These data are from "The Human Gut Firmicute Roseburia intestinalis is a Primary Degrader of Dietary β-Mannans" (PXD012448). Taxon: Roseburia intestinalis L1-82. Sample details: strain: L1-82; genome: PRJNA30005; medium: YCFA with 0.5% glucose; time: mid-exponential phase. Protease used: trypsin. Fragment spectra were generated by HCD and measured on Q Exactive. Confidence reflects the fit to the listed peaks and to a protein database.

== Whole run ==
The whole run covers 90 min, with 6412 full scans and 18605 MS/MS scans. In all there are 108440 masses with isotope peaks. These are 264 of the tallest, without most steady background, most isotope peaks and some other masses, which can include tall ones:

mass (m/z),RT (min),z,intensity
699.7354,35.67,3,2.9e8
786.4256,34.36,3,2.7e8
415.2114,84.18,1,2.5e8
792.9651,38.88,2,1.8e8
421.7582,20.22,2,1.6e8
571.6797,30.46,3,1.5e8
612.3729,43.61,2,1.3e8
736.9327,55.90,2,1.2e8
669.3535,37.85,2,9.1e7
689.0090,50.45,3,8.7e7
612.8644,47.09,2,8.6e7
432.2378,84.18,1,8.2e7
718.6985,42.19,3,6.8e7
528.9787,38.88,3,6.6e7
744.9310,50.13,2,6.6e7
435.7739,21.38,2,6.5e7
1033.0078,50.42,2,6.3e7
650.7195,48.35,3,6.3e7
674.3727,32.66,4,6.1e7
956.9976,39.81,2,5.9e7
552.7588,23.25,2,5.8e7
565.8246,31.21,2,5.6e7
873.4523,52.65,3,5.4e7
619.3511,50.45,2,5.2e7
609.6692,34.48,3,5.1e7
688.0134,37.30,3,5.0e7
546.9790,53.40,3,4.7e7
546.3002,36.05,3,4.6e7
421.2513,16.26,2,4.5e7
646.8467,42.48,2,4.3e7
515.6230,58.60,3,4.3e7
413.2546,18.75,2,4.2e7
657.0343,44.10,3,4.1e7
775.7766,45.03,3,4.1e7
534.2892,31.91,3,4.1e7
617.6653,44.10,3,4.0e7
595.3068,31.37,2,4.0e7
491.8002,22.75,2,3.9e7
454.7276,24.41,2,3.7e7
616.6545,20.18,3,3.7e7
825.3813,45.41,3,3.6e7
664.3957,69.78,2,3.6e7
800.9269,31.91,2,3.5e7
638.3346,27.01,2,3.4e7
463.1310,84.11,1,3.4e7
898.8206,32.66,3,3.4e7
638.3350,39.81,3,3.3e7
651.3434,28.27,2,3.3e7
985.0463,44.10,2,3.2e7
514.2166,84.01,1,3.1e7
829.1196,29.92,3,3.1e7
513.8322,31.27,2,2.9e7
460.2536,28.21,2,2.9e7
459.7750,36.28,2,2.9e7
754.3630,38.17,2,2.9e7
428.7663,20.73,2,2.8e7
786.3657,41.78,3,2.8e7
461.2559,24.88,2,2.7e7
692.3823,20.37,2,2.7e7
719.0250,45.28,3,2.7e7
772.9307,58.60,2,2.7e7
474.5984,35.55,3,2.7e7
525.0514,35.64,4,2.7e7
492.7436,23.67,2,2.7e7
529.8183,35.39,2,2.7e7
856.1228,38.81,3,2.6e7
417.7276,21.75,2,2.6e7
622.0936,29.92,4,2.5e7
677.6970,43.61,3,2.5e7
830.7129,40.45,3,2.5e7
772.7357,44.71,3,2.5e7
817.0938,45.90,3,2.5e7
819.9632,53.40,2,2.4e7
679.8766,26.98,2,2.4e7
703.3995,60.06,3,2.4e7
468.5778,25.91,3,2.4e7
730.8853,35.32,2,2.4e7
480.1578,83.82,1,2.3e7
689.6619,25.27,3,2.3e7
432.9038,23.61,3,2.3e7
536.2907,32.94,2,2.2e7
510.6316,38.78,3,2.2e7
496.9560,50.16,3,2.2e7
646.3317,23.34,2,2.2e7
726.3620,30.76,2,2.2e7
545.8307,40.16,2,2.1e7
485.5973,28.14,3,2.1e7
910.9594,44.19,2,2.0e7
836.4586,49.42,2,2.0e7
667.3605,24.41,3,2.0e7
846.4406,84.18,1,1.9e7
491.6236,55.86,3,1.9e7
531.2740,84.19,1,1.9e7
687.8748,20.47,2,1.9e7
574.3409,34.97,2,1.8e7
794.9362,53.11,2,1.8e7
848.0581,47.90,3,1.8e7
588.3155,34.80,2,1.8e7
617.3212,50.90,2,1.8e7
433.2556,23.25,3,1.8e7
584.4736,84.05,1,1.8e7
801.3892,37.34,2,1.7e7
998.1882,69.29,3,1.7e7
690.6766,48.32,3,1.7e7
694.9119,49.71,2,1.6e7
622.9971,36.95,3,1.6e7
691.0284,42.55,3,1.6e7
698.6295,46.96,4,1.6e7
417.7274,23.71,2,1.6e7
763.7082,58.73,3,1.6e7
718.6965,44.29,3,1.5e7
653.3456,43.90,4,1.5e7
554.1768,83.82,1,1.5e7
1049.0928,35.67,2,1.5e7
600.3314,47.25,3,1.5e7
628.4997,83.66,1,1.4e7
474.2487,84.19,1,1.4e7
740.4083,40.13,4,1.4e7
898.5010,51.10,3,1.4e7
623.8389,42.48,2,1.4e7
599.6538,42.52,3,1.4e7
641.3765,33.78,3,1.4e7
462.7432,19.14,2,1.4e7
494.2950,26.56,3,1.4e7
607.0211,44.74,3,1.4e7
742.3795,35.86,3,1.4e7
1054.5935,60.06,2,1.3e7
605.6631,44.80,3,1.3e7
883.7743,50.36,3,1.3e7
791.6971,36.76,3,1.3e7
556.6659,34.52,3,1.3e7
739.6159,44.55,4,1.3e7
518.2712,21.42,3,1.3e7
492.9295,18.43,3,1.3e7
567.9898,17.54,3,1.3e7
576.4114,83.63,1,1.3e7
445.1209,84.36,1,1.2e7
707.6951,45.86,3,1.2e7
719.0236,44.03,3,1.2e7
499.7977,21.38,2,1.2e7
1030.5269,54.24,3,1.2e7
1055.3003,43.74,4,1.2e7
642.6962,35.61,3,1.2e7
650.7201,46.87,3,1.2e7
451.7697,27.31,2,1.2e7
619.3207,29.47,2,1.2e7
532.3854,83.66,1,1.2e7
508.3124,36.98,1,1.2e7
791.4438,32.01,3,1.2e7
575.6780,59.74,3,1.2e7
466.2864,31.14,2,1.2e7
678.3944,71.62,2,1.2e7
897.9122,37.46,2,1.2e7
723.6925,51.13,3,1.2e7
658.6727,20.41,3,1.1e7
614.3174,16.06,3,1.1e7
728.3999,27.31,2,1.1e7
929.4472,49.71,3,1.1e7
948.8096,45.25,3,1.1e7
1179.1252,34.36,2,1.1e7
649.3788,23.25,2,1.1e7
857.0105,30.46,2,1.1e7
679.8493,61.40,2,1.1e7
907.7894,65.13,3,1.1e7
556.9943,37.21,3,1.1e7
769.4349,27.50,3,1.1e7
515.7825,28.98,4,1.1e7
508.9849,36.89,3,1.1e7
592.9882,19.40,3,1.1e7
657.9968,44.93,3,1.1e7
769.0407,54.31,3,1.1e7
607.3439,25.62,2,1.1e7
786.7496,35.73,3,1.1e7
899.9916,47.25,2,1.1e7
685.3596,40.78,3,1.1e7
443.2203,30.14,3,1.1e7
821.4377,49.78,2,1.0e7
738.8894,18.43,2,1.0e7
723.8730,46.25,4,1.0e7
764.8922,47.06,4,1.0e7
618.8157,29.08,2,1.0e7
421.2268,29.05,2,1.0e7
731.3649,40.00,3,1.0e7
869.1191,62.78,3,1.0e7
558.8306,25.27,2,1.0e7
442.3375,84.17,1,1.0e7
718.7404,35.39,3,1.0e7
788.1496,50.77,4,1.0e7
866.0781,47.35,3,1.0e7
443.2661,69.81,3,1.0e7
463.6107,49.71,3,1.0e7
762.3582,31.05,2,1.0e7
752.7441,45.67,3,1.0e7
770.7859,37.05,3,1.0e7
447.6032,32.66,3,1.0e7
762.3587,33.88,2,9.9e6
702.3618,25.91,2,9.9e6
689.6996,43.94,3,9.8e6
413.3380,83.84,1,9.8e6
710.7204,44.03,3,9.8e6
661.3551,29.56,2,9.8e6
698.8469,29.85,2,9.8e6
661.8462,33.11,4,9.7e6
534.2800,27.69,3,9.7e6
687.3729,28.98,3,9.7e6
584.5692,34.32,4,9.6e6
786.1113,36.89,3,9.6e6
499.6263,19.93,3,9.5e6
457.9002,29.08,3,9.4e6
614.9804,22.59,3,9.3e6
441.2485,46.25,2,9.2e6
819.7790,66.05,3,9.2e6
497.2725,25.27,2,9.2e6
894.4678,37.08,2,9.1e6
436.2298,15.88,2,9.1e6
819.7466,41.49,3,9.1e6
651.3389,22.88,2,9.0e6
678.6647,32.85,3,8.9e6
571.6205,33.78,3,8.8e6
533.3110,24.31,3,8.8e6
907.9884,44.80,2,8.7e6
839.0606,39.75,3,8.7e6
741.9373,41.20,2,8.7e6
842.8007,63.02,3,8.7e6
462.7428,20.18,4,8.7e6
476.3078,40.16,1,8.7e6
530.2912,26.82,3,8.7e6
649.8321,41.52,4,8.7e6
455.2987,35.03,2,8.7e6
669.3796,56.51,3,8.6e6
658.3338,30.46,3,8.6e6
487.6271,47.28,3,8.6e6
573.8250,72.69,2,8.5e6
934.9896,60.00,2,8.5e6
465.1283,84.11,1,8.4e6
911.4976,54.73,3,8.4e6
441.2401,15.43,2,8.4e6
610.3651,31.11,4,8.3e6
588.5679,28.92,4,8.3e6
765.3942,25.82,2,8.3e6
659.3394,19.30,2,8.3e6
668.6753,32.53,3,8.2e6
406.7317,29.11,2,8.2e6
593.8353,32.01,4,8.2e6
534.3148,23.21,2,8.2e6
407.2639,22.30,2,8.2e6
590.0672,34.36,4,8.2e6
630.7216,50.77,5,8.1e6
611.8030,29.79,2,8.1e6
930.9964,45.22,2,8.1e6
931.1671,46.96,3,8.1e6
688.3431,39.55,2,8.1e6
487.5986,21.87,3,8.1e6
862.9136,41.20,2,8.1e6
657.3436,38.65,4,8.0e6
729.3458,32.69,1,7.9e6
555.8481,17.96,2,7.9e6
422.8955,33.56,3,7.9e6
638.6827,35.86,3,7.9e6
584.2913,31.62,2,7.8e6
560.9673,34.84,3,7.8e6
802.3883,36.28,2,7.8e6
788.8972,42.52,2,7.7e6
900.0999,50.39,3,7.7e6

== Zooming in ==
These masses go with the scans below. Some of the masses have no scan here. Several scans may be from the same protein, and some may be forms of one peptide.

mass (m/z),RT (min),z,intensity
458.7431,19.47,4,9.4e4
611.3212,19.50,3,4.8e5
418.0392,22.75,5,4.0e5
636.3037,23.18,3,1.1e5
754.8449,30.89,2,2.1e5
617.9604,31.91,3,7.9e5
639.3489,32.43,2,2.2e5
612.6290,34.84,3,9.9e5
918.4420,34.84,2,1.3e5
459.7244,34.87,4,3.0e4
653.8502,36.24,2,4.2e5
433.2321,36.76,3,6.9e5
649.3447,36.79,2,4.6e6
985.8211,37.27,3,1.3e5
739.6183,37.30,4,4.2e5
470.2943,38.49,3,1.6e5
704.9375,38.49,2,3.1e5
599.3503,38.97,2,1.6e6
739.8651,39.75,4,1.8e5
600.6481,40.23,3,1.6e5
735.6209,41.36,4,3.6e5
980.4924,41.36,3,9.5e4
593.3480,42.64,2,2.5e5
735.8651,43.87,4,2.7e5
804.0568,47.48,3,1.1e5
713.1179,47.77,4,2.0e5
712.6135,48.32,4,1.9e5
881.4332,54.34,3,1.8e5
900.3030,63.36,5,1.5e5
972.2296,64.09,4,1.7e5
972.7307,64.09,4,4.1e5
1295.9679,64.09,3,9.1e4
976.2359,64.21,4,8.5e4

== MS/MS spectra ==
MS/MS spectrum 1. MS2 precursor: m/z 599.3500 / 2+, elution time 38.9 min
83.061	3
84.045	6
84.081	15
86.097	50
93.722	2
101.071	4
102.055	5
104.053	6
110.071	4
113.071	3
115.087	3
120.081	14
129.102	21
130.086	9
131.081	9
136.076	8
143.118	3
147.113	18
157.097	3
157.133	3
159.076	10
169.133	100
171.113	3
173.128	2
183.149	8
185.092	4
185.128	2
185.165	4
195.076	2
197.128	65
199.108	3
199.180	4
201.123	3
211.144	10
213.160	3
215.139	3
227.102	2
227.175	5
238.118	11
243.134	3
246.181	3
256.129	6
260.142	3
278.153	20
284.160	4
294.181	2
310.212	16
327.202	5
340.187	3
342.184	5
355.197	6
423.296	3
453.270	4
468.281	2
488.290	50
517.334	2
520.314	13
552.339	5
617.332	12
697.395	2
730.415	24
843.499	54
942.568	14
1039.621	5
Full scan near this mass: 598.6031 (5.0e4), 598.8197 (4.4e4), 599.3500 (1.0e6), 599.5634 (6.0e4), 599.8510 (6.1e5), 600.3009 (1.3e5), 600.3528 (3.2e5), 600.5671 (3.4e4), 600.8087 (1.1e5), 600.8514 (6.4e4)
Peak annotations: 147.11 -> y1, 278.15 -> y2, 488.29 -> y4, 617.33 -> y5, 730.42 -> y6, 843.50 -> y7, 942.57 -> y8, 1039.62 -> y9, 520.31 -> y9^2, 159.08 -> b2, 256.13 -> b3, 355.20 -> b4, 468.28 -> b5, 129.10 -> y1-18, 130.09 -> y1-17, 260.14 -> y2-18, 238.12 -> b3-18, 131.08 -> a2, 327.20 -> a4, 157.10 -> int. SP-28, 169.13 -> int. PV-28, 183.15 -> int. PI-28, 185.09 -> int. SP, 185.17 -> int. VL-28, 197.13 -> int. PV, 199.11 -> int. EP-28, 199.18 -> int. LL-28, 211.14 -> int. PI, 213.16 -> int. VL, 215.14 -> int. LE-28, 227.10 -> int. EP, 227.18 -> int. LL, 243.13 -> int. LE, 284.16 -> int. SPV, 310.21 -> int. PVL, 340.19 -> int. LEP, 342.18 -> int. PIM, 423.30 -> int. PVLL, 453.27 -> int. LLEP, 552.34 -> int. PVLLE, 84.05 -> E-18 immonium, 84.08 -> K-17 immonium, 86.10 -> L/I immonium, 102.06 -> E immonium, 104.05 -> M immonium
Proposed peptide: ASPVLLEPIMK
Estimated confidence: 0.99
Source protein: Elongation factor G (fusA_2, A0AAQ2UI20)

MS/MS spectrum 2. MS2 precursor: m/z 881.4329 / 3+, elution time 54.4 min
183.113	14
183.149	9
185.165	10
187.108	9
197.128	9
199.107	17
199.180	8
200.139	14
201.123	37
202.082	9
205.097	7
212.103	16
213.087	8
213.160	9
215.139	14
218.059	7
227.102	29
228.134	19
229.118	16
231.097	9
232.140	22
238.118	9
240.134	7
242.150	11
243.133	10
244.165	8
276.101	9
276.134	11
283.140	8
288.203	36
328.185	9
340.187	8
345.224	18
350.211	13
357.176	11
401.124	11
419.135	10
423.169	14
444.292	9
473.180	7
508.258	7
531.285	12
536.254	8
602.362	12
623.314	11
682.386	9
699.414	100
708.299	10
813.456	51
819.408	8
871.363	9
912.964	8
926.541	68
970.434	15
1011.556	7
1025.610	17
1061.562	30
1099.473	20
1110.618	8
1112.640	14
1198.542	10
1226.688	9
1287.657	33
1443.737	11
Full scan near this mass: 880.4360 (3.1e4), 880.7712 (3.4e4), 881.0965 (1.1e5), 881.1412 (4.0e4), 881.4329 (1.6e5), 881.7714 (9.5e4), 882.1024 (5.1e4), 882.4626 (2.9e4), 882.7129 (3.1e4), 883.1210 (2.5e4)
Peak annotations: nothing assigned
Proposed peptide: not identified

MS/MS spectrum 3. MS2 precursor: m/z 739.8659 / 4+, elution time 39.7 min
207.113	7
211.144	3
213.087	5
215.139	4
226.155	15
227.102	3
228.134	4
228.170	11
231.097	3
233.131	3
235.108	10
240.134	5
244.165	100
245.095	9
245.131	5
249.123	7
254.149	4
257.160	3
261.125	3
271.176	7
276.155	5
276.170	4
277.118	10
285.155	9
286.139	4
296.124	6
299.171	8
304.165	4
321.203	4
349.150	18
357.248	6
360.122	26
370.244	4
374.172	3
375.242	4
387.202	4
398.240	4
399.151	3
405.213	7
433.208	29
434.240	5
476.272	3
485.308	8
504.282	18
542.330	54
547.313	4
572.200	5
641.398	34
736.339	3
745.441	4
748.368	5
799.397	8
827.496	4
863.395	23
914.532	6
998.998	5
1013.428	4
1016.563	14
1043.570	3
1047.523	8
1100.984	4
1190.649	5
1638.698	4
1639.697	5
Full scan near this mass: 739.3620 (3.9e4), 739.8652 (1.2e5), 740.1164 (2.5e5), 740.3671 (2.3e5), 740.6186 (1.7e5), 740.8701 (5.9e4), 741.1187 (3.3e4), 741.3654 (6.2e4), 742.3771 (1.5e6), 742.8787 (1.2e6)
Peak annotations: 244.17 -> y2, 357.25 -> y3, 485.31 -> y5, 542.33 -> y6, 641.40 -> y7, 321.20 -> y7^2, 827.50 -> y9, 914.53 -> y10, 1043.57 -> y11, 1190.65 -> y12, 999.00 -> y19^2, 1047.52 -> y20^2, 228.17 -> b2, 375.24 -> b3, 504.28 -> b4, 748.37 -> b6, 863.40 -> b7, 1638.70 -> b14, 226.16 -> y2-18, 211.14 -> b2-17, 799.40 -> b7-64, 213.09 -> int. DP, 227.10 -> int. EP, 231.10 -> int. ET, 245.10 -> int. PM(ox), 249.12 -> int. TF, 276.17 -> int. KF, 277.12 -> int. FE, 285.16 -> int. VGGA, 299.17 -> int. GGAI, 360.12 -> int. PM(ox)D, 374.17 -> int. FEP, 387.20 -> int. KFE-18, 399.15 -> int. PN(deam)GE, 405.21 -> int. KFE, 572.20 -> int. PM(ox)DPN(deam), 1639.70 -> b14+i
Proposed peptide: VKFEPM(ox)DPN(deam)GEETFKFESSVVGGAIPK
Estimated confidence: 0.90
Source protein: Elongation factor G (fusA_2, A0AAQ2UI20)

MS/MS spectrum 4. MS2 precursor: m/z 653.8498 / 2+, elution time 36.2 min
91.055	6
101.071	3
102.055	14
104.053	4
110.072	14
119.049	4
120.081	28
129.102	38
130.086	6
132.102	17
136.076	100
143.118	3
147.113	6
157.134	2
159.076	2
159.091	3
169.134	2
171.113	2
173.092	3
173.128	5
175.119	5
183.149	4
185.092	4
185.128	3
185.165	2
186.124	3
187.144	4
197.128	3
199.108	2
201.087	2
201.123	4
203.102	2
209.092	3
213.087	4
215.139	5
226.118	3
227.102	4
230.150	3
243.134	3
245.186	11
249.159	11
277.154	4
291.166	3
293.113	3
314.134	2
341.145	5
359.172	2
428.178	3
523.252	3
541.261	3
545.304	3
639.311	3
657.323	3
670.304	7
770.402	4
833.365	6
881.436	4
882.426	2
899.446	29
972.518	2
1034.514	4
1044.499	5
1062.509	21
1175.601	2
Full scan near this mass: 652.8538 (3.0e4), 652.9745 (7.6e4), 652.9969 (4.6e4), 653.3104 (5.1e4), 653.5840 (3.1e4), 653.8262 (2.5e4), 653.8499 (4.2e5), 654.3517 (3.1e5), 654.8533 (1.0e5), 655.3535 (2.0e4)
Peak annotations: 132.10 -> y1, 245.19 -> y2, 230.15 -> b2, 657.32 -> b6, 770.40 -> b7, 899.45 -> b8, 1062.51 -> b9, 1175.60 -> b10, 639.31 -> b6-18, 881.44 -> b8-18, 882.43 -> b8-17, 1044.50 -> b9-18, 1034.51 -> a9, 171.11 -> int. TP-28, 173.13 -> int. SI-28, 199.11 -> int. TP, 201.12 -> int. SI, 209.09 -> int. PE-18, 215.14 -> int. IE-28, 227.10 -> int. PE, 243.13 -> int. IE, 249.16 -> int. YI-28, 277.15 -> int. YI, 293.11 -> int. EY, 341.15 -> int. PEN, 428.18 -> int. PENS, 541.26 -> int. PENSI, 670.30 -> int. PENSIE, 102.06 -> E immonium, 136.08 -> Y immonium
Proposed peptide: KTPENSIEYII
Estimated confidence: 0.99
Source protein: Peptidase C39-like domain-containing protein (RIL182_02822, C7GGI3)

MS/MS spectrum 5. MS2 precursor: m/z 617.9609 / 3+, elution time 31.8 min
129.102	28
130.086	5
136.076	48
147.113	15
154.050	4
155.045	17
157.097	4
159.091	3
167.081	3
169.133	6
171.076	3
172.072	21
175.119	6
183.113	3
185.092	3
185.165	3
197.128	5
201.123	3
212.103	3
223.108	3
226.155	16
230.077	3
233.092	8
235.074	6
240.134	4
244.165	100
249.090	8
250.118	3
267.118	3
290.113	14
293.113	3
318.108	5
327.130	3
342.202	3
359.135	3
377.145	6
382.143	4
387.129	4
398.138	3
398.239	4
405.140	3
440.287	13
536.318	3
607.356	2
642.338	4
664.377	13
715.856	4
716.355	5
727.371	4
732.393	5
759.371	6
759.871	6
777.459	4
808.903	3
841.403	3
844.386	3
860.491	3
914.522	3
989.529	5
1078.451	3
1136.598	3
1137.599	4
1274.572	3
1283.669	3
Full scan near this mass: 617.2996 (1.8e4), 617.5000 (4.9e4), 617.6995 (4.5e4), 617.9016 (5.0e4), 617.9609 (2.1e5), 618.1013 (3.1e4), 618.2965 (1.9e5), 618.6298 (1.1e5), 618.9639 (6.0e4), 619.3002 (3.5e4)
Peak annotations: 147.11 -> y1, 244.17 -> y2, 440.29 -> y4, 732.39 -> y6, 860.49 -> y7, 989.53 -> y8, 1136.60 -> y9, 1283.67 -> y10, 642.34 -> y10^2, 715.86 -> y11^2, 759.37 -> y12^2, 172.07 -> b2, 129.10 -> y1-18, 130.09 -> y1-17, 226.16 -> y2-18, 727.37 -> y12-64^2, 155.05 -> b2-17, 318.11 -> b3-17, 405.14 -> b4-17, 169.13 -> int. PV-28, 197.13 -> int. PV, 235.07 -> int. SM(ox), 293.11 -> int. YE, 382.14 -> int. SM(ox)F, 398.14 -> int. YSM(ox), 136.08 -> Y immonium, 716.36 -> y11^2+i, 759.87 -> y12^2+i, 1137.60 -> y9+i
Proposed peptide: GNYSM(ox)FFEKYEPVPK
Estimated confidence: 0.99
Source protein: Elongation factor G (fusA_2, A0AAQ2UI20)

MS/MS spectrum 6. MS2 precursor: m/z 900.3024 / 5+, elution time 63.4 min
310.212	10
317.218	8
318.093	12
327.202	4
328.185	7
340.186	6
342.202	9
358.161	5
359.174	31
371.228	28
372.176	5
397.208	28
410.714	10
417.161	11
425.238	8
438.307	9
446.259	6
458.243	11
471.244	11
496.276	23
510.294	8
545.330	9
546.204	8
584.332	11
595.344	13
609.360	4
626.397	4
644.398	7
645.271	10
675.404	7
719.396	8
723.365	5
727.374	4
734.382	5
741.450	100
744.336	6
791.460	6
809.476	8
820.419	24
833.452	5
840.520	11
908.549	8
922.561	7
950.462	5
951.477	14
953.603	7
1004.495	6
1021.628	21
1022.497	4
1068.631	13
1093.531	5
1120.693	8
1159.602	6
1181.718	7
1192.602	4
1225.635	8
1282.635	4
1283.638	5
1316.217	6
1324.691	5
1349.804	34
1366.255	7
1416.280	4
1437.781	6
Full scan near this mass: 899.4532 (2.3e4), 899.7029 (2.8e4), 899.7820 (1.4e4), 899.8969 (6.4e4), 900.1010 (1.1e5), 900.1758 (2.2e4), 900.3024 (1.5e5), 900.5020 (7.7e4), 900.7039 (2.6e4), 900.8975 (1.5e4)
Peak annotations: nothing assigned
Proposed peptide: unassigned

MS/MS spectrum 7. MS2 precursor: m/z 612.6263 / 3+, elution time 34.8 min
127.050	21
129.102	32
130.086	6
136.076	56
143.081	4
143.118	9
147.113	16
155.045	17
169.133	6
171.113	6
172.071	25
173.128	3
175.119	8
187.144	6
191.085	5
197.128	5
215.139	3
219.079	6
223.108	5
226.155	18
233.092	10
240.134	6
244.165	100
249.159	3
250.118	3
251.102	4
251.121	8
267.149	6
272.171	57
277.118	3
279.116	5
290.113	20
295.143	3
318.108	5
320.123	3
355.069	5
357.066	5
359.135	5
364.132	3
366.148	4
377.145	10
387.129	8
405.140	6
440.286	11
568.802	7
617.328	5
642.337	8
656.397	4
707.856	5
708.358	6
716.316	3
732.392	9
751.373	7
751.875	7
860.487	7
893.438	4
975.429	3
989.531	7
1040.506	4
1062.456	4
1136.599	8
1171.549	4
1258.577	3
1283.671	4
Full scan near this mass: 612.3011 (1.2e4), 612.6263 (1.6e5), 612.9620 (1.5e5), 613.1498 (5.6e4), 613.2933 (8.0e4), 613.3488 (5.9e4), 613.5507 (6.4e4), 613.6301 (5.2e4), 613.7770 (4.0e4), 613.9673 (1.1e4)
Relative to scan 5, the neutral mass is about 16.00 Da lighter. Recurring here: scan 5's y2, y4, y6, y7, y8, y9, y10 and y10^2. Shifted by that mass, divided by the ion's charge: that scan's y11^2 to 707.86, y12^2 to 751.37.
Peak annotations: 147.11 -> y1, 244.17 -> y2, 440.29 -> y4, 732.39 -> y6, 860.49 -> y7, 989.53 -> y8, 1136.60 -> y9, 568.80 -> y9^2, 1283.67 -> y10, 642.34 -> y10^2, 707.86 -> y11^2, 751.37 -> y12^2, 172.07 -> b2, 129.10 -> y1-18, 130.09 -> y1-17, 226.16 -> y2-18, 155.05 -> b2-17, 318.11 -> b3-17, 405.14 -> b4-17, 169.13 -> int. PV-28, 191.09 -> int. SM-28, 197.13 -> int. PV, 219.08 -> int. SM, 223.11 -> int. YS-28, 233.09 -> int. YS-18, 251.10 -> int. YS, 251.12 -> int. MF-28, 267.15 -> int. FF-28, 277.12 -> int. FE, 279.12 -> int. MF, 295.14 -> int. FF, 366.15 -> int. SMF, 136.08 -> Y immonium, 708.36 -> y11^2+i, 751.88 -> y12^2+i
Proposed peptide: GNYSMFFEKYEPVPK
Estimated confidence: 0.99
Source protein: Elongation factor G (fusA_2, A0AAQ2UI20)

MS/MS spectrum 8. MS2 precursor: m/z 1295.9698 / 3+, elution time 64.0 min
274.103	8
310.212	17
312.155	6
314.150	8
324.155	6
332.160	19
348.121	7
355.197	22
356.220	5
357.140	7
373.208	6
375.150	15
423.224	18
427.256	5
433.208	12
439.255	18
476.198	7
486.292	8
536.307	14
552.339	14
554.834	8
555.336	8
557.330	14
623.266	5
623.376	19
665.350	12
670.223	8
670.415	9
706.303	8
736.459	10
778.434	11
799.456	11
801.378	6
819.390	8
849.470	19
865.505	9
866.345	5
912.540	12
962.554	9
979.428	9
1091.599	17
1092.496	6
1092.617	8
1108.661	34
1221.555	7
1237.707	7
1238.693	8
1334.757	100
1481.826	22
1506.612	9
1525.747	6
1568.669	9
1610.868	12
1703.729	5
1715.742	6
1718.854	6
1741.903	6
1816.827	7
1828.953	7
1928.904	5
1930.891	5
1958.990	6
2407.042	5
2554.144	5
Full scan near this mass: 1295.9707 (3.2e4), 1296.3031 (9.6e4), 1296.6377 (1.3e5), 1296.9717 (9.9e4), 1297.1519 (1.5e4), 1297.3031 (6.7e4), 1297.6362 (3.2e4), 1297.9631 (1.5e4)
Peak annotations: 373.21 -> y3, 486.29 -> y4, 557.33 -> y5, 670.42 -> y6, 799.46 -> y7, 912.54 -> y8, 1108.66 -> y10, 554.83 -> y10^2, 1237.71 -> y11, 1334.76 -> y12, 1481.83 -> y13, 1610.87 -> y14, 1741.90 -> y15, 1828.95 -> y16, 623.27 -> b6, 1506.61 -> b13, 1928.90 -> b17, 355.20 -> y3-18, 332.16 -> b3-18, 433.21 -> b4-18, 706.30 -> b7-18, 819.39 -> b8-18, 979.43 -> b9-18, 274.10 -> int. TGD, 310.21 -> int. PVI, 324.16 -> int. PEP, 348.12 -> int. ESM, 356.22 -> int. ILE, 375.15 -> int. TTGD, 423.22 -> int. PEPV, 427.26 -> int. IELA, 439.26 -> int. EPVI, 536.31 -> int. PEPVI, 552.34 -> int. PVILE, 623.38 -> int. PVIELA, 665.35 -> int. PEPVIE, 555.34 -> y10^2+i
Proposed peptide: FTTTGDTIC(cam)DEQHPVILESMEFPEPVIELAIEPK
Estimated confidence: 0.90
Source protein: Elongation factor G (fusA_2, A0AAQ2UI20)

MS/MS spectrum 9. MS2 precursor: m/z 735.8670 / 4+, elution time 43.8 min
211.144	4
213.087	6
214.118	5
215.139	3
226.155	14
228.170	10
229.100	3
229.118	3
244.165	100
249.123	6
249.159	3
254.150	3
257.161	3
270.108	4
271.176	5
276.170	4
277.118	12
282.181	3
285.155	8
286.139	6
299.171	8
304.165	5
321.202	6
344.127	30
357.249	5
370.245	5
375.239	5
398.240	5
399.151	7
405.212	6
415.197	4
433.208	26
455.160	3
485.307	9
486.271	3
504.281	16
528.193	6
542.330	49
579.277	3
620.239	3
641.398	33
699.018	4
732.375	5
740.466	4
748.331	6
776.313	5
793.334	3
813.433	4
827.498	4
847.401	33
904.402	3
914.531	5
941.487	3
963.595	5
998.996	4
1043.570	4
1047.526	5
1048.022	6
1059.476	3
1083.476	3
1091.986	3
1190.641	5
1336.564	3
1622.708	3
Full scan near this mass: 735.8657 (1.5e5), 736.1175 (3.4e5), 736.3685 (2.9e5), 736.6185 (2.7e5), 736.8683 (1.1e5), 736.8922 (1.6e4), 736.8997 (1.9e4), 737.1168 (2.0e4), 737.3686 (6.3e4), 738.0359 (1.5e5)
Against scan 3, this peptide measures about 16.00 Da lighter. Recurring here: that scan's y7, y7^2, y9, y10, y11, y12, y19^2 and y20^2. Shifted by that mass: that scan's b6 to 732.38, b7 to 847.40, b14 to 1622.71.
Peak annotations: 244.17 -> y2, 357.25 -> y3, 485.31 -> y5, 542.33 -> y6, 641.40 -> y7, 321.20 -> y7^2, 740.47 -> y8, 827.50 -> y9, 914.53 -> y10, 1043.57 -> y11, 1190.64 -> y12, 941.49 -> y18^2, 999.00 -> y19^2, 1047.53 -> y20^2, 228.17 -> b2, 375.24 -> b3, 504.28 -> b4, 732.38 -> b6, 847.40 -> b7, 1059.48 -> b9, 1622.71 -> b14, 226.16 -> y2-18, 211.14 -> b2-17, 486.27 -> b4-18, 415.20 -> b7-18^2, 1091.99 -> b19-18^2, 213.09 -> int. DP, 214.12 -> int. VGG, 229.10 -> int. PM, 249.12 -> int. TF, 270.11 -> int. PN(deam)G, 276.17 -> int. KF, 277.12 -> int. FE, 282.18 -> int. AIP, 285.16 -> int. VGGA, 299.17 -> int. GGAI, 344.13 -> int. PMD, 399.15 -> int. PN(deam)GE, 405.21 -> int. KFE, 528.19 -> int. PN(deam)GEE, 1048.02 -> y20^2+i
Proposed peptide: VKFEPMDPN(deam)GEETFKFESSVVGGAIPK
Estimated confidence: 0.98
Source protein: Elongation factor G (fusA_2, A0AAQ2UI20)

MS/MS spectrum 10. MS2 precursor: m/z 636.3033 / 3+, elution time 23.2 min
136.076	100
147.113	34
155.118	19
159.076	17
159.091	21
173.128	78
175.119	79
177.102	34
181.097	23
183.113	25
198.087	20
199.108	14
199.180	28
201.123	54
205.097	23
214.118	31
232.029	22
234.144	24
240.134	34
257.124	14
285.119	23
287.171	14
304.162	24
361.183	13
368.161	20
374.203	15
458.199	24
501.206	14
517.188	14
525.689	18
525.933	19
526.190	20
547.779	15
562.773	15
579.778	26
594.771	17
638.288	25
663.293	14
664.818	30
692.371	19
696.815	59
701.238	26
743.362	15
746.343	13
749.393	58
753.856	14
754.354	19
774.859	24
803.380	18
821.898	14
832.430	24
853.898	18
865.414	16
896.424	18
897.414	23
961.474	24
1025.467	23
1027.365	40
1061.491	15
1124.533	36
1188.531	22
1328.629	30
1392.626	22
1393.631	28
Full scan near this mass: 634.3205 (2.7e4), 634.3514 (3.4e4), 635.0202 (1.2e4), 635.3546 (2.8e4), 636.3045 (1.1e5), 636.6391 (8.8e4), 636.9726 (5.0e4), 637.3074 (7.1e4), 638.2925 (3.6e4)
Peak annotations: 175.12 -> y1, 304.16 -> y2, 692.37 -> y5, 749.39 -> y6, 896.42 -> y7, 1025.47 -> y8, 1188.53 -> y9, 594.77 -> y9^2, 1392.63 -> y11, 696.82 -> y11^2, 746.34 -> y12^2, 774.86 -> y13^2, 853.90 -> y15^2, 897.41 -> y16^2, 201.12 -> b2, 832.43 -> y7-64, 961.47 -> y8-64, 1124.53 -> y9-64, 562.77 -> y9-64^2, 1328.63 -> y11-64, 664.82 -> y11-64^2, 821.90 -> y15-64^2, 865.41 -> y16-64^2, 183.11 -> b2-18, 240.13 -> b3-18, 173.13 -> a2, 159.08 -> int. GT, 177.10 -> int. GF-28, 205.10 -> int. GF, 214.12 -> int. GVG, 368.16 -> int. GFY, 136.08 -> Y immonium, 1393.63 -> y11+i
Proposed peptide: LSGTGVGFYEM(ox)GPYKER
Estimated confidence: 0.99
Source protein: Peptidase C39-like domain-containing protein (RIL182_02822, C7GGI3)

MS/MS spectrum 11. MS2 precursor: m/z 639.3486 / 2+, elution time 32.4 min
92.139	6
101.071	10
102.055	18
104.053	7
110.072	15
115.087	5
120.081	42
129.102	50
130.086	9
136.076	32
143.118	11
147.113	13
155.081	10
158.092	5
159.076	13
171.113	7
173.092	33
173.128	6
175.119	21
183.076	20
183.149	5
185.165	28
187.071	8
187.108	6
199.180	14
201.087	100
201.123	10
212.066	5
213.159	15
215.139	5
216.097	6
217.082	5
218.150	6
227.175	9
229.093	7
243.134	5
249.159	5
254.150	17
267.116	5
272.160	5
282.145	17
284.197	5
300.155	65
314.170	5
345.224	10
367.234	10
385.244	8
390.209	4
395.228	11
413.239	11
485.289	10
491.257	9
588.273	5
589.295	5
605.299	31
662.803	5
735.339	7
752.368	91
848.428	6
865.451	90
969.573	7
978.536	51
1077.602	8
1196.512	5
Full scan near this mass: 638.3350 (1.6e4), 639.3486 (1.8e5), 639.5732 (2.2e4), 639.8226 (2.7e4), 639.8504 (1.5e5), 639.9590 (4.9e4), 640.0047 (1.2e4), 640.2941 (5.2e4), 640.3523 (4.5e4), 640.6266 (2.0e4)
Peak annotations: 175.12 -> y1, 390.21 -> y3, 491.26 -> y4, 605.30 -> y5, 752.37 -> y6, 865.45 -> y7, 978.54 -> y8, 1077.60 -> y9, 201.09 -> b2, 300.16 -> b3, 413.24 -> b4, 158.09 -> y1-17, 588.27 -> y5-17, 735.34 -> y6-17, 848.43 -> y7-17, 183.08 -> b2-18, 282.15 -> b3-18, 395.23 -> b4-18, 102.06 -> a1, 173.09 -> a2, 272.16 -> a3, 385.24 -> a4, 143.12 -> int. AV-28, 171.11 -> int. AV, 185.17 -> int. VI-28, 199.18 -> int. IL-28, 213.16 -> int. VI, 216.10 -> int. NT, 227.18 -> int. IL, 284.20 -> int. AVI, 120.08 -> F immonium
Proposed peptide: EAVILFNTNTR
Estimated confidence: 0.99
Source protein: Peptidase C39-like domain-containing protein (RIL182_02822, C7GGI3)

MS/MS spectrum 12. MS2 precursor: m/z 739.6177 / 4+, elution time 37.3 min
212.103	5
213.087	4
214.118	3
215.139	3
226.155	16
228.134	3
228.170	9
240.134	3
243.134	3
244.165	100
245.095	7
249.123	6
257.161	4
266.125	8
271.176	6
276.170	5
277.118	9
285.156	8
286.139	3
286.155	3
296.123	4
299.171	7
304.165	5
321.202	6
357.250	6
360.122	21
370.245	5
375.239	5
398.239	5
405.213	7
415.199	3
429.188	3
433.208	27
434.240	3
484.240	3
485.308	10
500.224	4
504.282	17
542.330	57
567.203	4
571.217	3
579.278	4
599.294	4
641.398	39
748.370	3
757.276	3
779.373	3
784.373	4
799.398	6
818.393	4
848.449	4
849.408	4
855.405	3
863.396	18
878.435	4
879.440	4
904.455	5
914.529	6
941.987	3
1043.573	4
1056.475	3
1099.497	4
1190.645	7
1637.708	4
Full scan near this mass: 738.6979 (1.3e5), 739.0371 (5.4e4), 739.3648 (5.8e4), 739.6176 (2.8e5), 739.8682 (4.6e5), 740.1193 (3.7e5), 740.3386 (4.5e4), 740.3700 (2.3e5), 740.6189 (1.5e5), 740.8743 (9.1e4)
Relative to scan 3, this peptide measures about 0.99 Da lighter. Shared peaks include scan 3's y3, y5, y6, y7, y7^2, y10, y11 and y12. Moved by the same mass: scan 3's b14 to 1637.71.
Peak annotations: 244.17 -> y2, 357.25 -> y3, 485.31 -> y5, 542.33 -> y6, 641.40 -> y7, 321.20 -> y7^2, 914.53 -> y10, 1043.57 -> y11, 1190.65 -> y12, 848.45 -> y16^2, 228.17 -> b2, 375.24 -> b3, 504.28 -> b4, 748.37 -> b6, 863.40 -> b7, 1637.71 -> b14, 226.16 -> y2-18, 904.46 -> y17-17^2, 799.40 -> b7-64, 1056.48 -> b9-18, 1099.50 -> b19-18^2, 212.10 -> int. PN, 213.09 -> int. DP, 214.12 -> int. VGG, 245.10 -> int. PM(ox), 249.12 -> int. TF, 276.17 -> int. KF, 277.12 -> int. FE, 285.16 -> int. VGGA, 299.17 -> int. GGAI, 360.12 -> int. PM(ox)D, 405.21 -> int. KFE, 571.22 -> int. PM(ox)DPN
Proposed peptide: VKFEPM(ox)DPNGEETFKFESSVVGGAIPK
Estimated confidence: 0.99
Source protein: Elongation factor G (fusA_2, A0AAQ2UI20)

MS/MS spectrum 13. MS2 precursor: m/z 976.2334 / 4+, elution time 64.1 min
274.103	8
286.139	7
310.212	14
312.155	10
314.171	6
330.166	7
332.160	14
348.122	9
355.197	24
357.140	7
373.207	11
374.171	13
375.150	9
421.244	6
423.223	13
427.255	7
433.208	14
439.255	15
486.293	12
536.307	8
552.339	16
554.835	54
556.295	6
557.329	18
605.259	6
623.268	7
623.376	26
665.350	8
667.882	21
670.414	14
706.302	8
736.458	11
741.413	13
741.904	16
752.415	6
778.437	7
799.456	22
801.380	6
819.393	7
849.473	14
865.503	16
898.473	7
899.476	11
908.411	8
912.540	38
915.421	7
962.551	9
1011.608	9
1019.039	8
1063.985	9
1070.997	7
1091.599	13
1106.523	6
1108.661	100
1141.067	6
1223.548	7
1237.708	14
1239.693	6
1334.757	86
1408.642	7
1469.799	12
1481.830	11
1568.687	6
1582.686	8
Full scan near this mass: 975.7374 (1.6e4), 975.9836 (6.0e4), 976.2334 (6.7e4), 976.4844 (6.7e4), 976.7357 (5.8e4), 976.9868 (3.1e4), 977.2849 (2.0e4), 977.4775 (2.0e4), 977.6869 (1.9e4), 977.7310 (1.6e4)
Compared with scan 8, the neutral mass is about 16.02 Da heavier. The peaks in common include scan 8's y6, y7, y8, y10, y10^2, y11, y12 and y13.
Peak annotations: 373.21 -> y3, 486.29 -> y4, 557.33 -> y5, 670.41 -> y6, 799.46 -> y7, 912.54 -> y8, 1011.61 -> y9, 1108.66 -> y10, 554.84 -> y10^2, 1237.71 -> y11, 1334.76 -> y12, 667.88 -> y12^2, 1481.83 -> y13, 741.41 -> y13^2, 623.27 -> b6, 908.41 -> b16^2, 355.20 -> y3-18, 332.16 -> b3-18, 433.21 -> b4-18, 605.26 -> b6-18, 706.30 -> b7-18, 819.39 -> b8-18, 1063.99 -> b19-18^2, 274.10 -> int. TGD, 310.21 -> int. PVI, 312.16 -> int. DTI-18, 314.17 -> int. ELA, 330.17 -> int. DTI, 374.17 -> int. EFP, 375.15 -> int. TTGD, 423.22 -> int. PEPV, 427.26 -> int. IELA, 439.26 -> int. EPVI, 536.31 -> int. PEPVI, 552.34 -> int. PVILE, 623.38 -> int. PVIELA, 665.35 -> int. PEPVIE
Proposed peptide: FTTTGDTIC(cam)DEQHPVILESM(ox)EFPEPVIELAIEPK
Estimated confidence: 0.90
Source protein: Elongation factor G (fusA_2, A0AAQ2UI20)

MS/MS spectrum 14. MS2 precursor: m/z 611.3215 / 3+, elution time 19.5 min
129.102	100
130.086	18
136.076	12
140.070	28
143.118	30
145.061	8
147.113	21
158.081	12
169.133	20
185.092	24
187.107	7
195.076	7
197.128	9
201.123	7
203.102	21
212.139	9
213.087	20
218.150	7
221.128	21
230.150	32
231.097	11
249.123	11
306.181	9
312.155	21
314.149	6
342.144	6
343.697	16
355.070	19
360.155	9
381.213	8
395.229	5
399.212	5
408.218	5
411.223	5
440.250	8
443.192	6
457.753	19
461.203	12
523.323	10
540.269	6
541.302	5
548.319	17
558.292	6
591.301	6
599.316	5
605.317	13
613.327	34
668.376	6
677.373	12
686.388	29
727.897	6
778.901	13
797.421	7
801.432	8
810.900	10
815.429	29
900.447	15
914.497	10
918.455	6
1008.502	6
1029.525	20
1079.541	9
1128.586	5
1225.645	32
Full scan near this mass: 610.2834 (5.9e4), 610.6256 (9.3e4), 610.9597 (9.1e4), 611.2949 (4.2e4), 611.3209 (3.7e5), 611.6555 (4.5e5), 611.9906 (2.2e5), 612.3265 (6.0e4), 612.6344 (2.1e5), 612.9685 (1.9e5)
Peak annotations: 147.11 -> y1, 218.15 -> y2, 381.21 -> y3, 523.32 -> y4, 686.39 -> y5, 343.70 -> y5^2, 815.43 -> y6, 408.22 -> y6^2, 914.50 -> y7, 457.75 -> y7^2, 1029.53 -> y8, 1128.59 -> y9, 1225.65 -> y10, 613.33 -> y10^2, 677.37 -> y11^2, 727.90 -> y12^2, 801.43 -> y13^2, 231.10 -> b2, 918.46 -> b8, 129.10 -> y1-18, 130.09 -> y1-17, 201.12 -> y2-17, 797.42 -> y6-18, 399.21 -> y6-18^2, 213.09 -> b2-18, 360.16 -> b3-18, 461.20 -> b4-18, 900.45 -> b8-18, 203.10 -> a2, 605.32 -> precursor-18^3, 169.13 -> int. PV-28, 197.13 -> int. PV, 212.14 -> int. TK-18, 221.13 -> int. TF-28, 230.15 -> int. TK, 249.12 -> int. TF, 306.18 -> int. YK(me), 312.16 -> int. PVD, 411.22 -> int. PVDV, 440.25 -> int. KPVD, 540.27 -> int. PVDVE, 136.08 -> Y immonium
Proposed peptide: ETFTKPVDVEYK(me)YAK
Estimated confidence: 0.90
Source protein: Elongation factor G (fusA_2, A0AAQ2UI20)

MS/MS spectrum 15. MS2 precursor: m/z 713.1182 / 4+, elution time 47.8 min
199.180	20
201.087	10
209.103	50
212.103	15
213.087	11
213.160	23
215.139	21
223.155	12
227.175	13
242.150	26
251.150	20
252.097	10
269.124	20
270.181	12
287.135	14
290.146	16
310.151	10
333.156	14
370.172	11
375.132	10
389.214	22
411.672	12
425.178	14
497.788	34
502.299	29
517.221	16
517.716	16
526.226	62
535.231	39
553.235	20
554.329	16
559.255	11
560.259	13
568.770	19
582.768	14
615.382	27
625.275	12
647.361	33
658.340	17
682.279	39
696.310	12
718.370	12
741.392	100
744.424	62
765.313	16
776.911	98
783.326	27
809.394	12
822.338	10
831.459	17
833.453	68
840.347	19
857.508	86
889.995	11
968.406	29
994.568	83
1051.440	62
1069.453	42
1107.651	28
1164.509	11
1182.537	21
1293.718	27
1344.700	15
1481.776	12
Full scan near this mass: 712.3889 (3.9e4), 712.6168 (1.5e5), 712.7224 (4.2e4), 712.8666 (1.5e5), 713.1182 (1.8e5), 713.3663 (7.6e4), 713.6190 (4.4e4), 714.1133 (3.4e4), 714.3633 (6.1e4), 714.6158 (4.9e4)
Peak annotations: 290.15 -> y2, 389.21 -> y3, 502.30 -> y4, 615.38 -> y5, 744.42 -> y6, 857.51 -> y7, 994.57 -> y8, 497.79 -> y8^2, 1107.65 -> y9, 554.33 -> y9^2, 1293.72 -> y11, 647.36 -> y11^2, 1481.78 -> y13, 741.39 -> y13^2, 776.91 -> y14^2, 833.45 -> y15^2, 890.00 -> y16^2, 209.10 -> b2, 310.15 -> b3, 425.18 -> b4, 553.24 -> b5, 682.28 -> b6, 783.33 -> b7, 840.35 -> b8, 968.41 -> b9, 1069.45 -> b10, 535.23 -> b10^2, 1182.54 -> b11, 765.31 -> b7-18, 822.34 -> b8-18, 411.67 -> b8-18^2, 1051.44 -> b10-18, 526.23 -> b10-18^2, 582.77 -> b11-18^2, 199.18 -> int. II-28, 213.16 -> int. IV, 215.14 -> int. TI, 223.16 -> int. LH-28, 227.18 -> int. II, 242.15 -> int. IAG, 251.15 -> int. LH, 269.12 -> int. TGQ-18, 287.14 -> int. TGQ, 375.13 -> int. GMGE
Proposed peptide: AHTDQETGQTIIAGMGELHLEIIVDR as its M+2 isotope
Estimated confidence: 0.99
Source protein: Elongation factor G (fusA_2, A0AAQ2UI20)

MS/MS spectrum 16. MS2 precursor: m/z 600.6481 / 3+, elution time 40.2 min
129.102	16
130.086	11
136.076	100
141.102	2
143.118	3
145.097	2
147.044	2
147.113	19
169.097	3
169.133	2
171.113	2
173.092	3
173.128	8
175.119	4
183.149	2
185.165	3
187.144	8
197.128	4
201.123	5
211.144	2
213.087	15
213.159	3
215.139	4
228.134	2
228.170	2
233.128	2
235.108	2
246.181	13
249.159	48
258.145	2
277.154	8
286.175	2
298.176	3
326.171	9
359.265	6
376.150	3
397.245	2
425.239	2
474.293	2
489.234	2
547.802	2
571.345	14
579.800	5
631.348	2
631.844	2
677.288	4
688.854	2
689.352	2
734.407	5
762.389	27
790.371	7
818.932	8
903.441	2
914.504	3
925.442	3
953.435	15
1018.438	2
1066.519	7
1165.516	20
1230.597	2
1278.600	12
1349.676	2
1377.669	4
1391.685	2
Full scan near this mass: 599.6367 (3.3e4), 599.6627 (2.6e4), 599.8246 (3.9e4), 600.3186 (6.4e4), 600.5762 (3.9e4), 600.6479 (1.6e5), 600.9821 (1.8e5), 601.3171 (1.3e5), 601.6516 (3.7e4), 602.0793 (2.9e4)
Peak annotations: 147.11 -> y1, 246.18 -> y2, 359.27 -> y3, 474.29 -> y4, 571.35 -> y5, 286.18 -> y5^2, 734.41 -> y6, 631.35 -> y10^2, 688.85 -> y11^2, 762.39 -> y12^2, 818.93 -> y13^2, 277.15 -> b2, 953.44 -> b7, 1066.52 -> b8, 129.10 -> y1-18, 130.09 -> y1-17, 228.17 -> y2-18, 249.16 -> a2, 925.44 -> a7, 185.17 -> int. IV-28, 213.09 -> int. PD, 213.16 -> int. IV, 326.17 -> int. PDI, 376.15 -> int. YPD, 425.24 -> int. PDIV, 489.23 -> int. IYPD, 136.08 -> Y immonium, 631.84 -> y10^2+i, 689.35 -> y11^2+i
Proposed peptide: YLFDREEIYPDIVK
Estimated confidence: 0.99
Source protein: Peptidase C39-like domain-containing protein (RIL182_02822, C7GGI3)

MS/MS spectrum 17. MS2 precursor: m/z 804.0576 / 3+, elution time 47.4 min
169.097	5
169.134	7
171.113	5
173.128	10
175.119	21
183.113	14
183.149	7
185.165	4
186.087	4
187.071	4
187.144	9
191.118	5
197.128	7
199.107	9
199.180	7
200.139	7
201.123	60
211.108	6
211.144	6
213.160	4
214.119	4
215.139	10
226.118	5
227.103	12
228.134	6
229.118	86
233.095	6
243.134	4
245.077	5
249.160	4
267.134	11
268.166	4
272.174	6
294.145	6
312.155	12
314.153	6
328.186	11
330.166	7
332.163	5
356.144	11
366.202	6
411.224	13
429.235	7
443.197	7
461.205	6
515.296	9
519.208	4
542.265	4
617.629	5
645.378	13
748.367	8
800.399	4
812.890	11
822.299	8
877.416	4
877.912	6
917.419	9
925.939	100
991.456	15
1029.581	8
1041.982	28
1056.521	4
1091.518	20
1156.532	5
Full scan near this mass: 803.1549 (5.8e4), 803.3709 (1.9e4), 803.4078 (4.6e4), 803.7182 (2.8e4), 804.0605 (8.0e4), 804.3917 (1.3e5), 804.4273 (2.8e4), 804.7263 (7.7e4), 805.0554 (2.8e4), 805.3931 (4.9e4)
Peak annotations: 175.12 -> y1, 645.38 -> y5, 1029.58 -> y9, 515.30 -> y9^2, 748.37 -> y13^2, 812.89 -> y14^2, 877.42 -> y15^2, 925.94 -> y16^2, 991.46 -> y17^2, 1041.98 -> y18^2, 1091.52 -> y19^2, 229.12 -> b2, 328.19 -> b3, 429.24 -> b4, 800.40 -> y7-17, 917.42 -> y16-17^2, 211.11 -> b2-18, 411.22 -> b4-18, 542.27 -> b5-18, 201.12 -> a2, 171.11 -> int. IG, 185.17 -> int. VI-28, 199.11 -> int. PE-28, 200.14 -> int. IN-28, 213.16 -> int. VI, 227.10 -> int. PE, 228.13 -> int. IN, 233.10 -> int. TM, 312.16 -> int. EVT-18, 314.15 -> int. VTM-18, 330.17 -> int. EVT, 332.16 -> int. VTM, 356.14 -> int. PEE, 461.21 -> int. EVTM, 519.21 -> int. PEEY, 877.91 -> y15^2+i
Proposed peptide: VEVTMPEEYMGDVIGDINSRR
Estimated confidence: 0.99
Source protein: Elongation factor G (fusA_2, A0AAQ2UI20)

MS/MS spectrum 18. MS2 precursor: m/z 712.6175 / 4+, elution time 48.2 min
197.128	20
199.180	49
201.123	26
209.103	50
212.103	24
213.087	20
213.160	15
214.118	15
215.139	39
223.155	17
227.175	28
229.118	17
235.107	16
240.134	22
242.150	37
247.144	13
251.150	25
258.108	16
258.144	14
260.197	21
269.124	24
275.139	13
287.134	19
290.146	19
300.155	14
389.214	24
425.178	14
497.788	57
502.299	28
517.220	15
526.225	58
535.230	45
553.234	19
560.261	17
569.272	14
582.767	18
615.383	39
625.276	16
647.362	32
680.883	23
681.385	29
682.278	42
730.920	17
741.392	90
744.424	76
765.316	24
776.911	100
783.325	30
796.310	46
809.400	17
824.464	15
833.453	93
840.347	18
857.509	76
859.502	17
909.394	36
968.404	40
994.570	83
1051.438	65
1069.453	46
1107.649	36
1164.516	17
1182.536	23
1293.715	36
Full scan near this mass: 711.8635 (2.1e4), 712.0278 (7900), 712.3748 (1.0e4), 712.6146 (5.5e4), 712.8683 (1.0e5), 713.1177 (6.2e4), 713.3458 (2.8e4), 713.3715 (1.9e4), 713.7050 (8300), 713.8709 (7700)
Peak annotations: 290.15 -> y2, 389.21 -> y3, 502.30 -> y4, 615.38 -> y5, 744.42 -> y6, 857.51 -> y7, 994.57 -> y8, 497.79 -> y8^2, 1107.65 -> y9, 1293.72 -> y11, 647.36 -> y11^2, 741.39 -> y13^2, 776.91 -> y14^2, 833.45 -> y15^2, 209.10 -> b2, 425.18 -> b4, 553.23 -> b5, 682.28 -> b6, 783.33 -> b7, 840.35 -> b8, 968.40 -> b9, 1069.45 -> b10, 535.23 -> b10^2, 1182.54 -> b11, 765.32 -> b7-18, 1051.44 -> b10-18, 526.23 -> b10-18^2, 582.77 -> b11-18^2, 197.13 -> int. TI-18, 199.18 -> int. II-28, 213.16 -> int. IV, 215.14 -> int. TI, 223.16 -> int. LH-28, 227.18 -> int. II, 242.15 -> int. IAG, 251.15 -> int. LH, 258.11 -> int. QE, 269.12 -> int. TGQ-18, 287.13 -> int. TGQ, 300.16 -> int. GEL
Proposed peptide: AHTDQETGQTIIAGMGELHLEIIVDR
Estimated confidence: 0.99
Source protein: Elongation factor G (fusA_2, A0AAQ2UI20)

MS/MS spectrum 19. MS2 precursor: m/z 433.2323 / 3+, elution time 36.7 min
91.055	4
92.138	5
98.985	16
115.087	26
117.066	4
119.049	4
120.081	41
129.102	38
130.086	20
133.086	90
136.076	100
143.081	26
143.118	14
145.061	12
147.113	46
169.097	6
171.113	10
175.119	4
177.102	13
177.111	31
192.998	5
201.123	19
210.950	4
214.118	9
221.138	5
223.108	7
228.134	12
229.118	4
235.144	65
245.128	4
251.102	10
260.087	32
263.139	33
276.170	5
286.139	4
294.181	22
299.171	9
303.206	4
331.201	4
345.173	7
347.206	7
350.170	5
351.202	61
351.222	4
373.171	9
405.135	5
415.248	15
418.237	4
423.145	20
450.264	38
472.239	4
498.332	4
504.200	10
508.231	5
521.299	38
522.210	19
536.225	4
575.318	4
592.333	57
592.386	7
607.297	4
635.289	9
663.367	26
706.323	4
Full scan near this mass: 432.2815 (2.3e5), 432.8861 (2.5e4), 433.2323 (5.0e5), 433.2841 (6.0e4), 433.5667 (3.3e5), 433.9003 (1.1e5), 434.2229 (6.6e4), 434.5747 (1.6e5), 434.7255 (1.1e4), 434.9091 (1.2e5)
Peak annotations: 147.11 -> y1, 294.18 -> y2, 351.20 -> y3, 263.14 -> b2, 350.17 -> b3, 129.10 -> y1-18, 130.09 -> y1-17, 276.17 -> y2-18, 575.32 -> y6-17, 245.13 -> b2-18, 235.14 -> a2, 115.09 -> int. AA-28, 117.07 -> int. SG-28, 143.08 -> int. AA, 143.12 -> int. AV-28, 145.06 -> int. SG, 171.11 -> int. AV, 201.12 -> int. DI-28, 214.12 -> int. AAA, 223.11 -> int. YS-28, 228.13 -> int. AVG, 229.12 -> int. DI, 251.10 -> int. YS, 260.09 -> int. SGD, 286.14 -> int. GDI, 299.17 -> int. AAVG, 373.17 -> int. SGDI, 120.08 -> F immonium, 136.08 -> Y immonium
Proposed peptide: VYSGDIAAAVGFK
Estimated confidence: 0.99
Source protein: Elongation factor G (fusA_2, A0AAQ2UI20)

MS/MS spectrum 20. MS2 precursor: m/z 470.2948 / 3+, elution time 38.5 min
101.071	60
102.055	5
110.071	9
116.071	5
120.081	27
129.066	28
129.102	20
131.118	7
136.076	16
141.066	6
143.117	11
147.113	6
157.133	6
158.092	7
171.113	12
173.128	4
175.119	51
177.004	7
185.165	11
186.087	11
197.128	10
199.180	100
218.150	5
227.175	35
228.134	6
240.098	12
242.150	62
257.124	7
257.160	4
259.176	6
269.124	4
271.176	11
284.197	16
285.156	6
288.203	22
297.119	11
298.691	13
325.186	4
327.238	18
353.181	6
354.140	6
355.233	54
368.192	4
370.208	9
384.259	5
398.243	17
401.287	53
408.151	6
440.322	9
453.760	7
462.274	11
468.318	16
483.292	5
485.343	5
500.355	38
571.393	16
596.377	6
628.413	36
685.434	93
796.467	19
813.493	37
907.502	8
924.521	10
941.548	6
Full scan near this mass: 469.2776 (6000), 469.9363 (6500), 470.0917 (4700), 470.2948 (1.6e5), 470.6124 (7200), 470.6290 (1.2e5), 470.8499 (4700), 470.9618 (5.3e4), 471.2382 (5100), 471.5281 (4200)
Peak annotations: 175.12 -> y1, 288.20 -> y2, 401.29 -> y3, 500.36 -> y4, 571.39 -> y5, 628.41 -> y6, 685.43 -> y7, 813.49 -> y8, 941.55 -> y9, 227.18 -> b2, 284.20 -> b3, 355.23 -> b4, 468.32 -> b5, 596.38 -> b6, 158.09 -> y1-17, 271.18 -> y2-17, 384.26 -> y3-17, 796.47 -> y8-17, 924.52 -> y9-17, 199.18 -> a2, 327.24 -> a4, 440.32 -> a5, 129.07 -> int. GA, 143.12 -> int. IG-28, 171.11 -> int. IG, 186.09 -> int. QG, 228.13 -> int. GAV, 242.15 -> int. LQ, 257.12 -> int. QQ, 285.16 -> int. GGAV, 370.21 -> int. LQQ, 101.07 -> Q immonium
Proposed peptide: IIGALQQGGAVLLR
Estimated confidence: 0.99
Source protein: Peptidase C39-like domain-containing protein (RIL182_02822, C7GGI3)

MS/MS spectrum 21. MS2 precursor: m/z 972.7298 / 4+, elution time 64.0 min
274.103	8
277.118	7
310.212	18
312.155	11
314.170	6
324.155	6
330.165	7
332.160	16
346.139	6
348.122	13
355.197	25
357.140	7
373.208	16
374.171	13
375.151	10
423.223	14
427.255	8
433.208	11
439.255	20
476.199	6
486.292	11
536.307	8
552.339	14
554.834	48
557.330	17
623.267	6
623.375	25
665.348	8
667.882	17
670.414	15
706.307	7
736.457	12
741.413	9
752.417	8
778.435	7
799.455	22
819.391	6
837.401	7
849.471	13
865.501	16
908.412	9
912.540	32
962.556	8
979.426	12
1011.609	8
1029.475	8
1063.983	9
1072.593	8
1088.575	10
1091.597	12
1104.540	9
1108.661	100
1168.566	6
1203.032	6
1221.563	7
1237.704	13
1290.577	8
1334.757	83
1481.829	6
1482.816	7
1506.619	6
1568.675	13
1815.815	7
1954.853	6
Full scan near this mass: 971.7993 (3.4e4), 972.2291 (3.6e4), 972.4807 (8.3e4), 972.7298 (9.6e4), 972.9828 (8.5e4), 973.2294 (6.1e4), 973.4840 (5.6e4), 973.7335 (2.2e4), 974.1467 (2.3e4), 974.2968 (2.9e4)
Peak annotations: 373.21 -> y3, 486.29 -> y4, 557.33 -> y5, 670.41 -> y6, 799.46 -> y7, 912.54 -> y8, 1011.61 -> y9, 1108.66 -> y10, 554.83 -> y10^2, 1237.70 -> y11, 1334.76 -> y12, 667.88 -> y12^2, 1481.83 -> y13, 741.41 -> y13^2, 623.27 -> b6, 837.40 -> b8, 1506.62 -> b13, 1815.82 -> b16, 908.41 -> b16^2, 1029.48 -> b18^2, 1203.03 -> b21^2, 355.20 -> y3-18, 332.16 -> b3-18, 433.21 -> b4-18, 706.31 -> b7-18, 819.39 -> b8-18, 979.43 -> b9-18, 1063.98 -> b19-18^2, 274.10 -> int. TGD, 277.12 -> int. EF, 310.21 -> int. PVI, 312.16 -> int. DTI-18, 314.17 -> int. ELA, 324.16 -> int. PEP, 330.17 -> int. DTI, 348.12 -> int. ESM, 374.17 -> int. EFP, 375.15 -> int. TTGD, 423.22 -> int. PEPV, 427.26 -> int. IELA, 439.26 -> int. EPVI, 536.31 -> int. PEPVI, 552.34 -> int. PVILE, 623.38 -> int. PVIELA, 665.35 -> int. PEPVIE
Proposed peptide: FTTTGDTIC(cam)DEQHPVILESMEFPEPVIELAIEPK as its M+2 isotope
Estimated confidence: 0.90
Source protein: Elongation factor G (fusA_2, A0AAQ2UI20)

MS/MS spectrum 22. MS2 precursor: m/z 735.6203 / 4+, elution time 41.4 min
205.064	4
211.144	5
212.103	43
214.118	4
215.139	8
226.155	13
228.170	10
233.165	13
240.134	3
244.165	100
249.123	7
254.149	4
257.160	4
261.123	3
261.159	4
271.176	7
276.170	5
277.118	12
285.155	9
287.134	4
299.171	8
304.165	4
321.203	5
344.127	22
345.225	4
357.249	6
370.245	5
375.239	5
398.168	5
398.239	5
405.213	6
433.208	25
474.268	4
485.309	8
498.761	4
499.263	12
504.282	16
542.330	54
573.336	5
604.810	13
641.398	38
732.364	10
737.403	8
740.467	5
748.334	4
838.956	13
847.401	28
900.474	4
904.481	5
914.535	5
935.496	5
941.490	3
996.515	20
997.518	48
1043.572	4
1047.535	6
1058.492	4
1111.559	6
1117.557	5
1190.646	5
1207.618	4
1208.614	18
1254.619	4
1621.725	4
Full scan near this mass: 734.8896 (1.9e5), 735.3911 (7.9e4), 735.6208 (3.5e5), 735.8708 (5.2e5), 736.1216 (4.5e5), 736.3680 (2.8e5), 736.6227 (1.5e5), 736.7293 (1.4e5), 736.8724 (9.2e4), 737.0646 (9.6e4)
Compared with scan 9, this peptide measures about 0.99 Da lighter. The peaks in common include that scan's y6, y7, y7^2, y8, y10, y11, y12 and y18^2. Moved by the same mass: that scan's b9 to 1058.49, b14 to 1621.73.
Peak annotations: 244.17 -> y2, 357.25 -> y3, 485.31 -> y5, 542.33 -> y6, 641.40 -> y7, 321.20 -> y7^2, 740.47 -> y8, 914.54 -> y10, 1043.57 -> y11, 1190.65 -> y12, 941.49 -> y18^2, 228.17 -> b2, 375.24 -> b3, 504.28 -> b4, 847.40 -> b7, 1058.49 -> b9, 1621.73 -> b14, 226.16 -> y2-18, 211.14 -> b2-17, 212.10 -> int. PN, 214.12 -> int. VGG, 249.12 -> int. TF, 276.17 -> int. KF, 277.12 -> int. FE, 285.16 -> int. VGGA, 299.17 -> int. GGAI, 344.13 -> int. PMD, 398.17 -> int. PNGE, 405.21 -> int. KFE
Proposed peptide: VKFEPMDPNGEETFKFESSVVGGAIPK
Estimated confidence: 0.99
Source protein: Elongation factor G (fusA_2, A0AAQ2UI20)
Probably co-isolated: FLPNPYYVEGLR [z=2] - 261.16 -> b2, 345.23 -> y3, 474.27 -> y4, 573.34 -> y5, 996.52 -> y8, 1207.62 -> y10

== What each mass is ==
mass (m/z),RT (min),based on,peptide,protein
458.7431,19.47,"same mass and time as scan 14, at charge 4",ETFTKPVDVEYK(me)YAK,Elongation factor G (A0AAQ2UI20)
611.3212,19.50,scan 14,ETFTKPVDVEYK(me)YAK,Elongation factor G (A0AAQ2UI20)
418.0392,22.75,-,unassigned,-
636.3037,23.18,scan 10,LSGTGVGFYEM(ox)GPYKER,Peptidase C39-like domain-containing protein (C7GGI3)
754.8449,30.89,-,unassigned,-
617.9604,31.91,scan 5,GNYSM(ox)FFEKYEPVPK,Elongation factor G (A0AAQ2UI20)
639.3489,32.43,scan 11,EAVILFNTNTR,Peptidase C39-like domain-containing protein (C7GGI3)
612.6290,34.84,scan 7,GNYSMFFEKYEPVPK,Elongation factor G (A0AAQ2UI20)
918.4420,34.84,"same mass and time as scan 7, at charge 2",GNYSMFFEKYEPVPK,Elongation factor G (A0AAQ2UI20)
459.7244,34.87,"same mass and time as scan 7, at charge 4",GNYSMFFEKYEPVPK,Elongation factor G (A0AAQ2UI20)
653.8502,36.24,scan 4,KTPENSIEYII,Peptidase C39-like domain-containing protein (C7GGI3)
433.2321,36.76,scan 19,VYSGDIAAAVGFK,Elongation factor G (A0AAQ2UI20)
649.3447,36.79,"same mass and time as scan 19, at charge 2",VYSGDIAAAVGFK,Elongation factor G (A0AAQ2UI20)
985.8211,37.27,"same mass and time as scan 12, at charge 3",VKFEPM(ox)DPNGEETFKFESSVVGGAIPK,Elongation factor G (A0AAQ2UI20)
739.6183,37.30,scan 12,VKFEPM(ox)DPNGEETFKFESSVVGGAIPK,Elongation factor G (A0AAQ2UI20)
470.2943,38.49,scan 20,IIGALQQGGAVLLR,Peptidase C39-like domain-containing protein (C7GGI3)
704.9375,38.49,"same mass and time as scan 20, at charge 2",IIGALQQGGAVLLR,Peptidase C39-like domain-containing protein (C7GGI3)
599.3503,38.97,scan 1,ASPVLLEPIMK,Elongation factor G (A0AAQ2UI20)
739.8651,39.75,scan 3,VKFEPM(ox)DPN(deam)GEETFKFESSVVGGAIPK,Elongation factor G (A0AAQ2UI20)
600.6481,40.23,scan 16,YLFDREEIYPDIVK,Peptidase C39-like domain-containing protein (C7GGI3)
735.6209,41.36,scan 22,VKFEPMDPNGEETFKFESSVVGGAIPK,Elongation factor G (A0AAQ2UI20)
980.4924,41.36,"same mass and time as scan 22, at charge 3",VKFEPMDPNGEETFKFESSVVGGAIPK,Elongation factor G (A0AAQ2UI20)
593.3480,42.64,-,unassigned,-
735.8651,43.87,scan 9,VKFEPMDPN(deam)GEETFKFESSVVGGAIPK,Elongation factor G (A0AAQ2UI20)
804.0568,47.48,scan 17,VEVTMPEEYMGDVIGDINSRR,Elongation factor G (A0AAQ2UI20)
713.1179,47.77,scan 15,AHTDQETGQTIIAGMGELHLEIIVDR as its M+2 isotope,Elongation factor G (A0AAQ2UI20)
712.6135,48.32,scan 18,AHTDQETGQTIIAGMGELHLEIIVDR,Elongation factor G (A0AAQ2UI20)
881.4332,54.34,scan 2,unassigned,-
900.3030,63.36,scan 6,unassigned,-
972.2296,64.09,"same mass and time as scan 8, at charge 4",FTTTGDTIC(cam)DEQHPVILESMEFPEPVIELAIEPK,Elongation factor G (A0AAQ2UI20)
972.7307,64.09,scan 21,FTTTGDTIC(cam)DEQHPVILESMEFPEPVIELAIEPK as its M+2 isotope,Elongation factor G (A0AAQ2UI20)
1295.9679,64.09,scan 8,FTTTGDTIC(cam)DEQHPVILESMEFPEPVIELAIEPK,Elongation factor G (A0AAQ2UI20)
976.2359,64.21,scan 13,FTTTGDTIC(cam)DEQHPVILESM(ox)EFPEPVIELAIEPK,Elongation factor G (A0AAQ2UI20)

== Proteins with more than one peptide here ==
- Scans 1, 3, 5, 7, 8, 9, 12, 13, 14, 15, 17, 18, 19, 21 and 22: 8 peptides of Elongation factor G (fusA_2, A0AAQ2UI20). These scans cover residues 380-426, 450-475, 495-509, 522-548, 609-640 and 679-693 of its 705 residues.
- Scans 4, 10, 11, 16 and 20: 5 peptides of Peptidase C39-like domain-containing protein (RIL182_02822, C7GGI3). These scans cover residues 25-38, 100-113 and 175-213 of its 213 residues.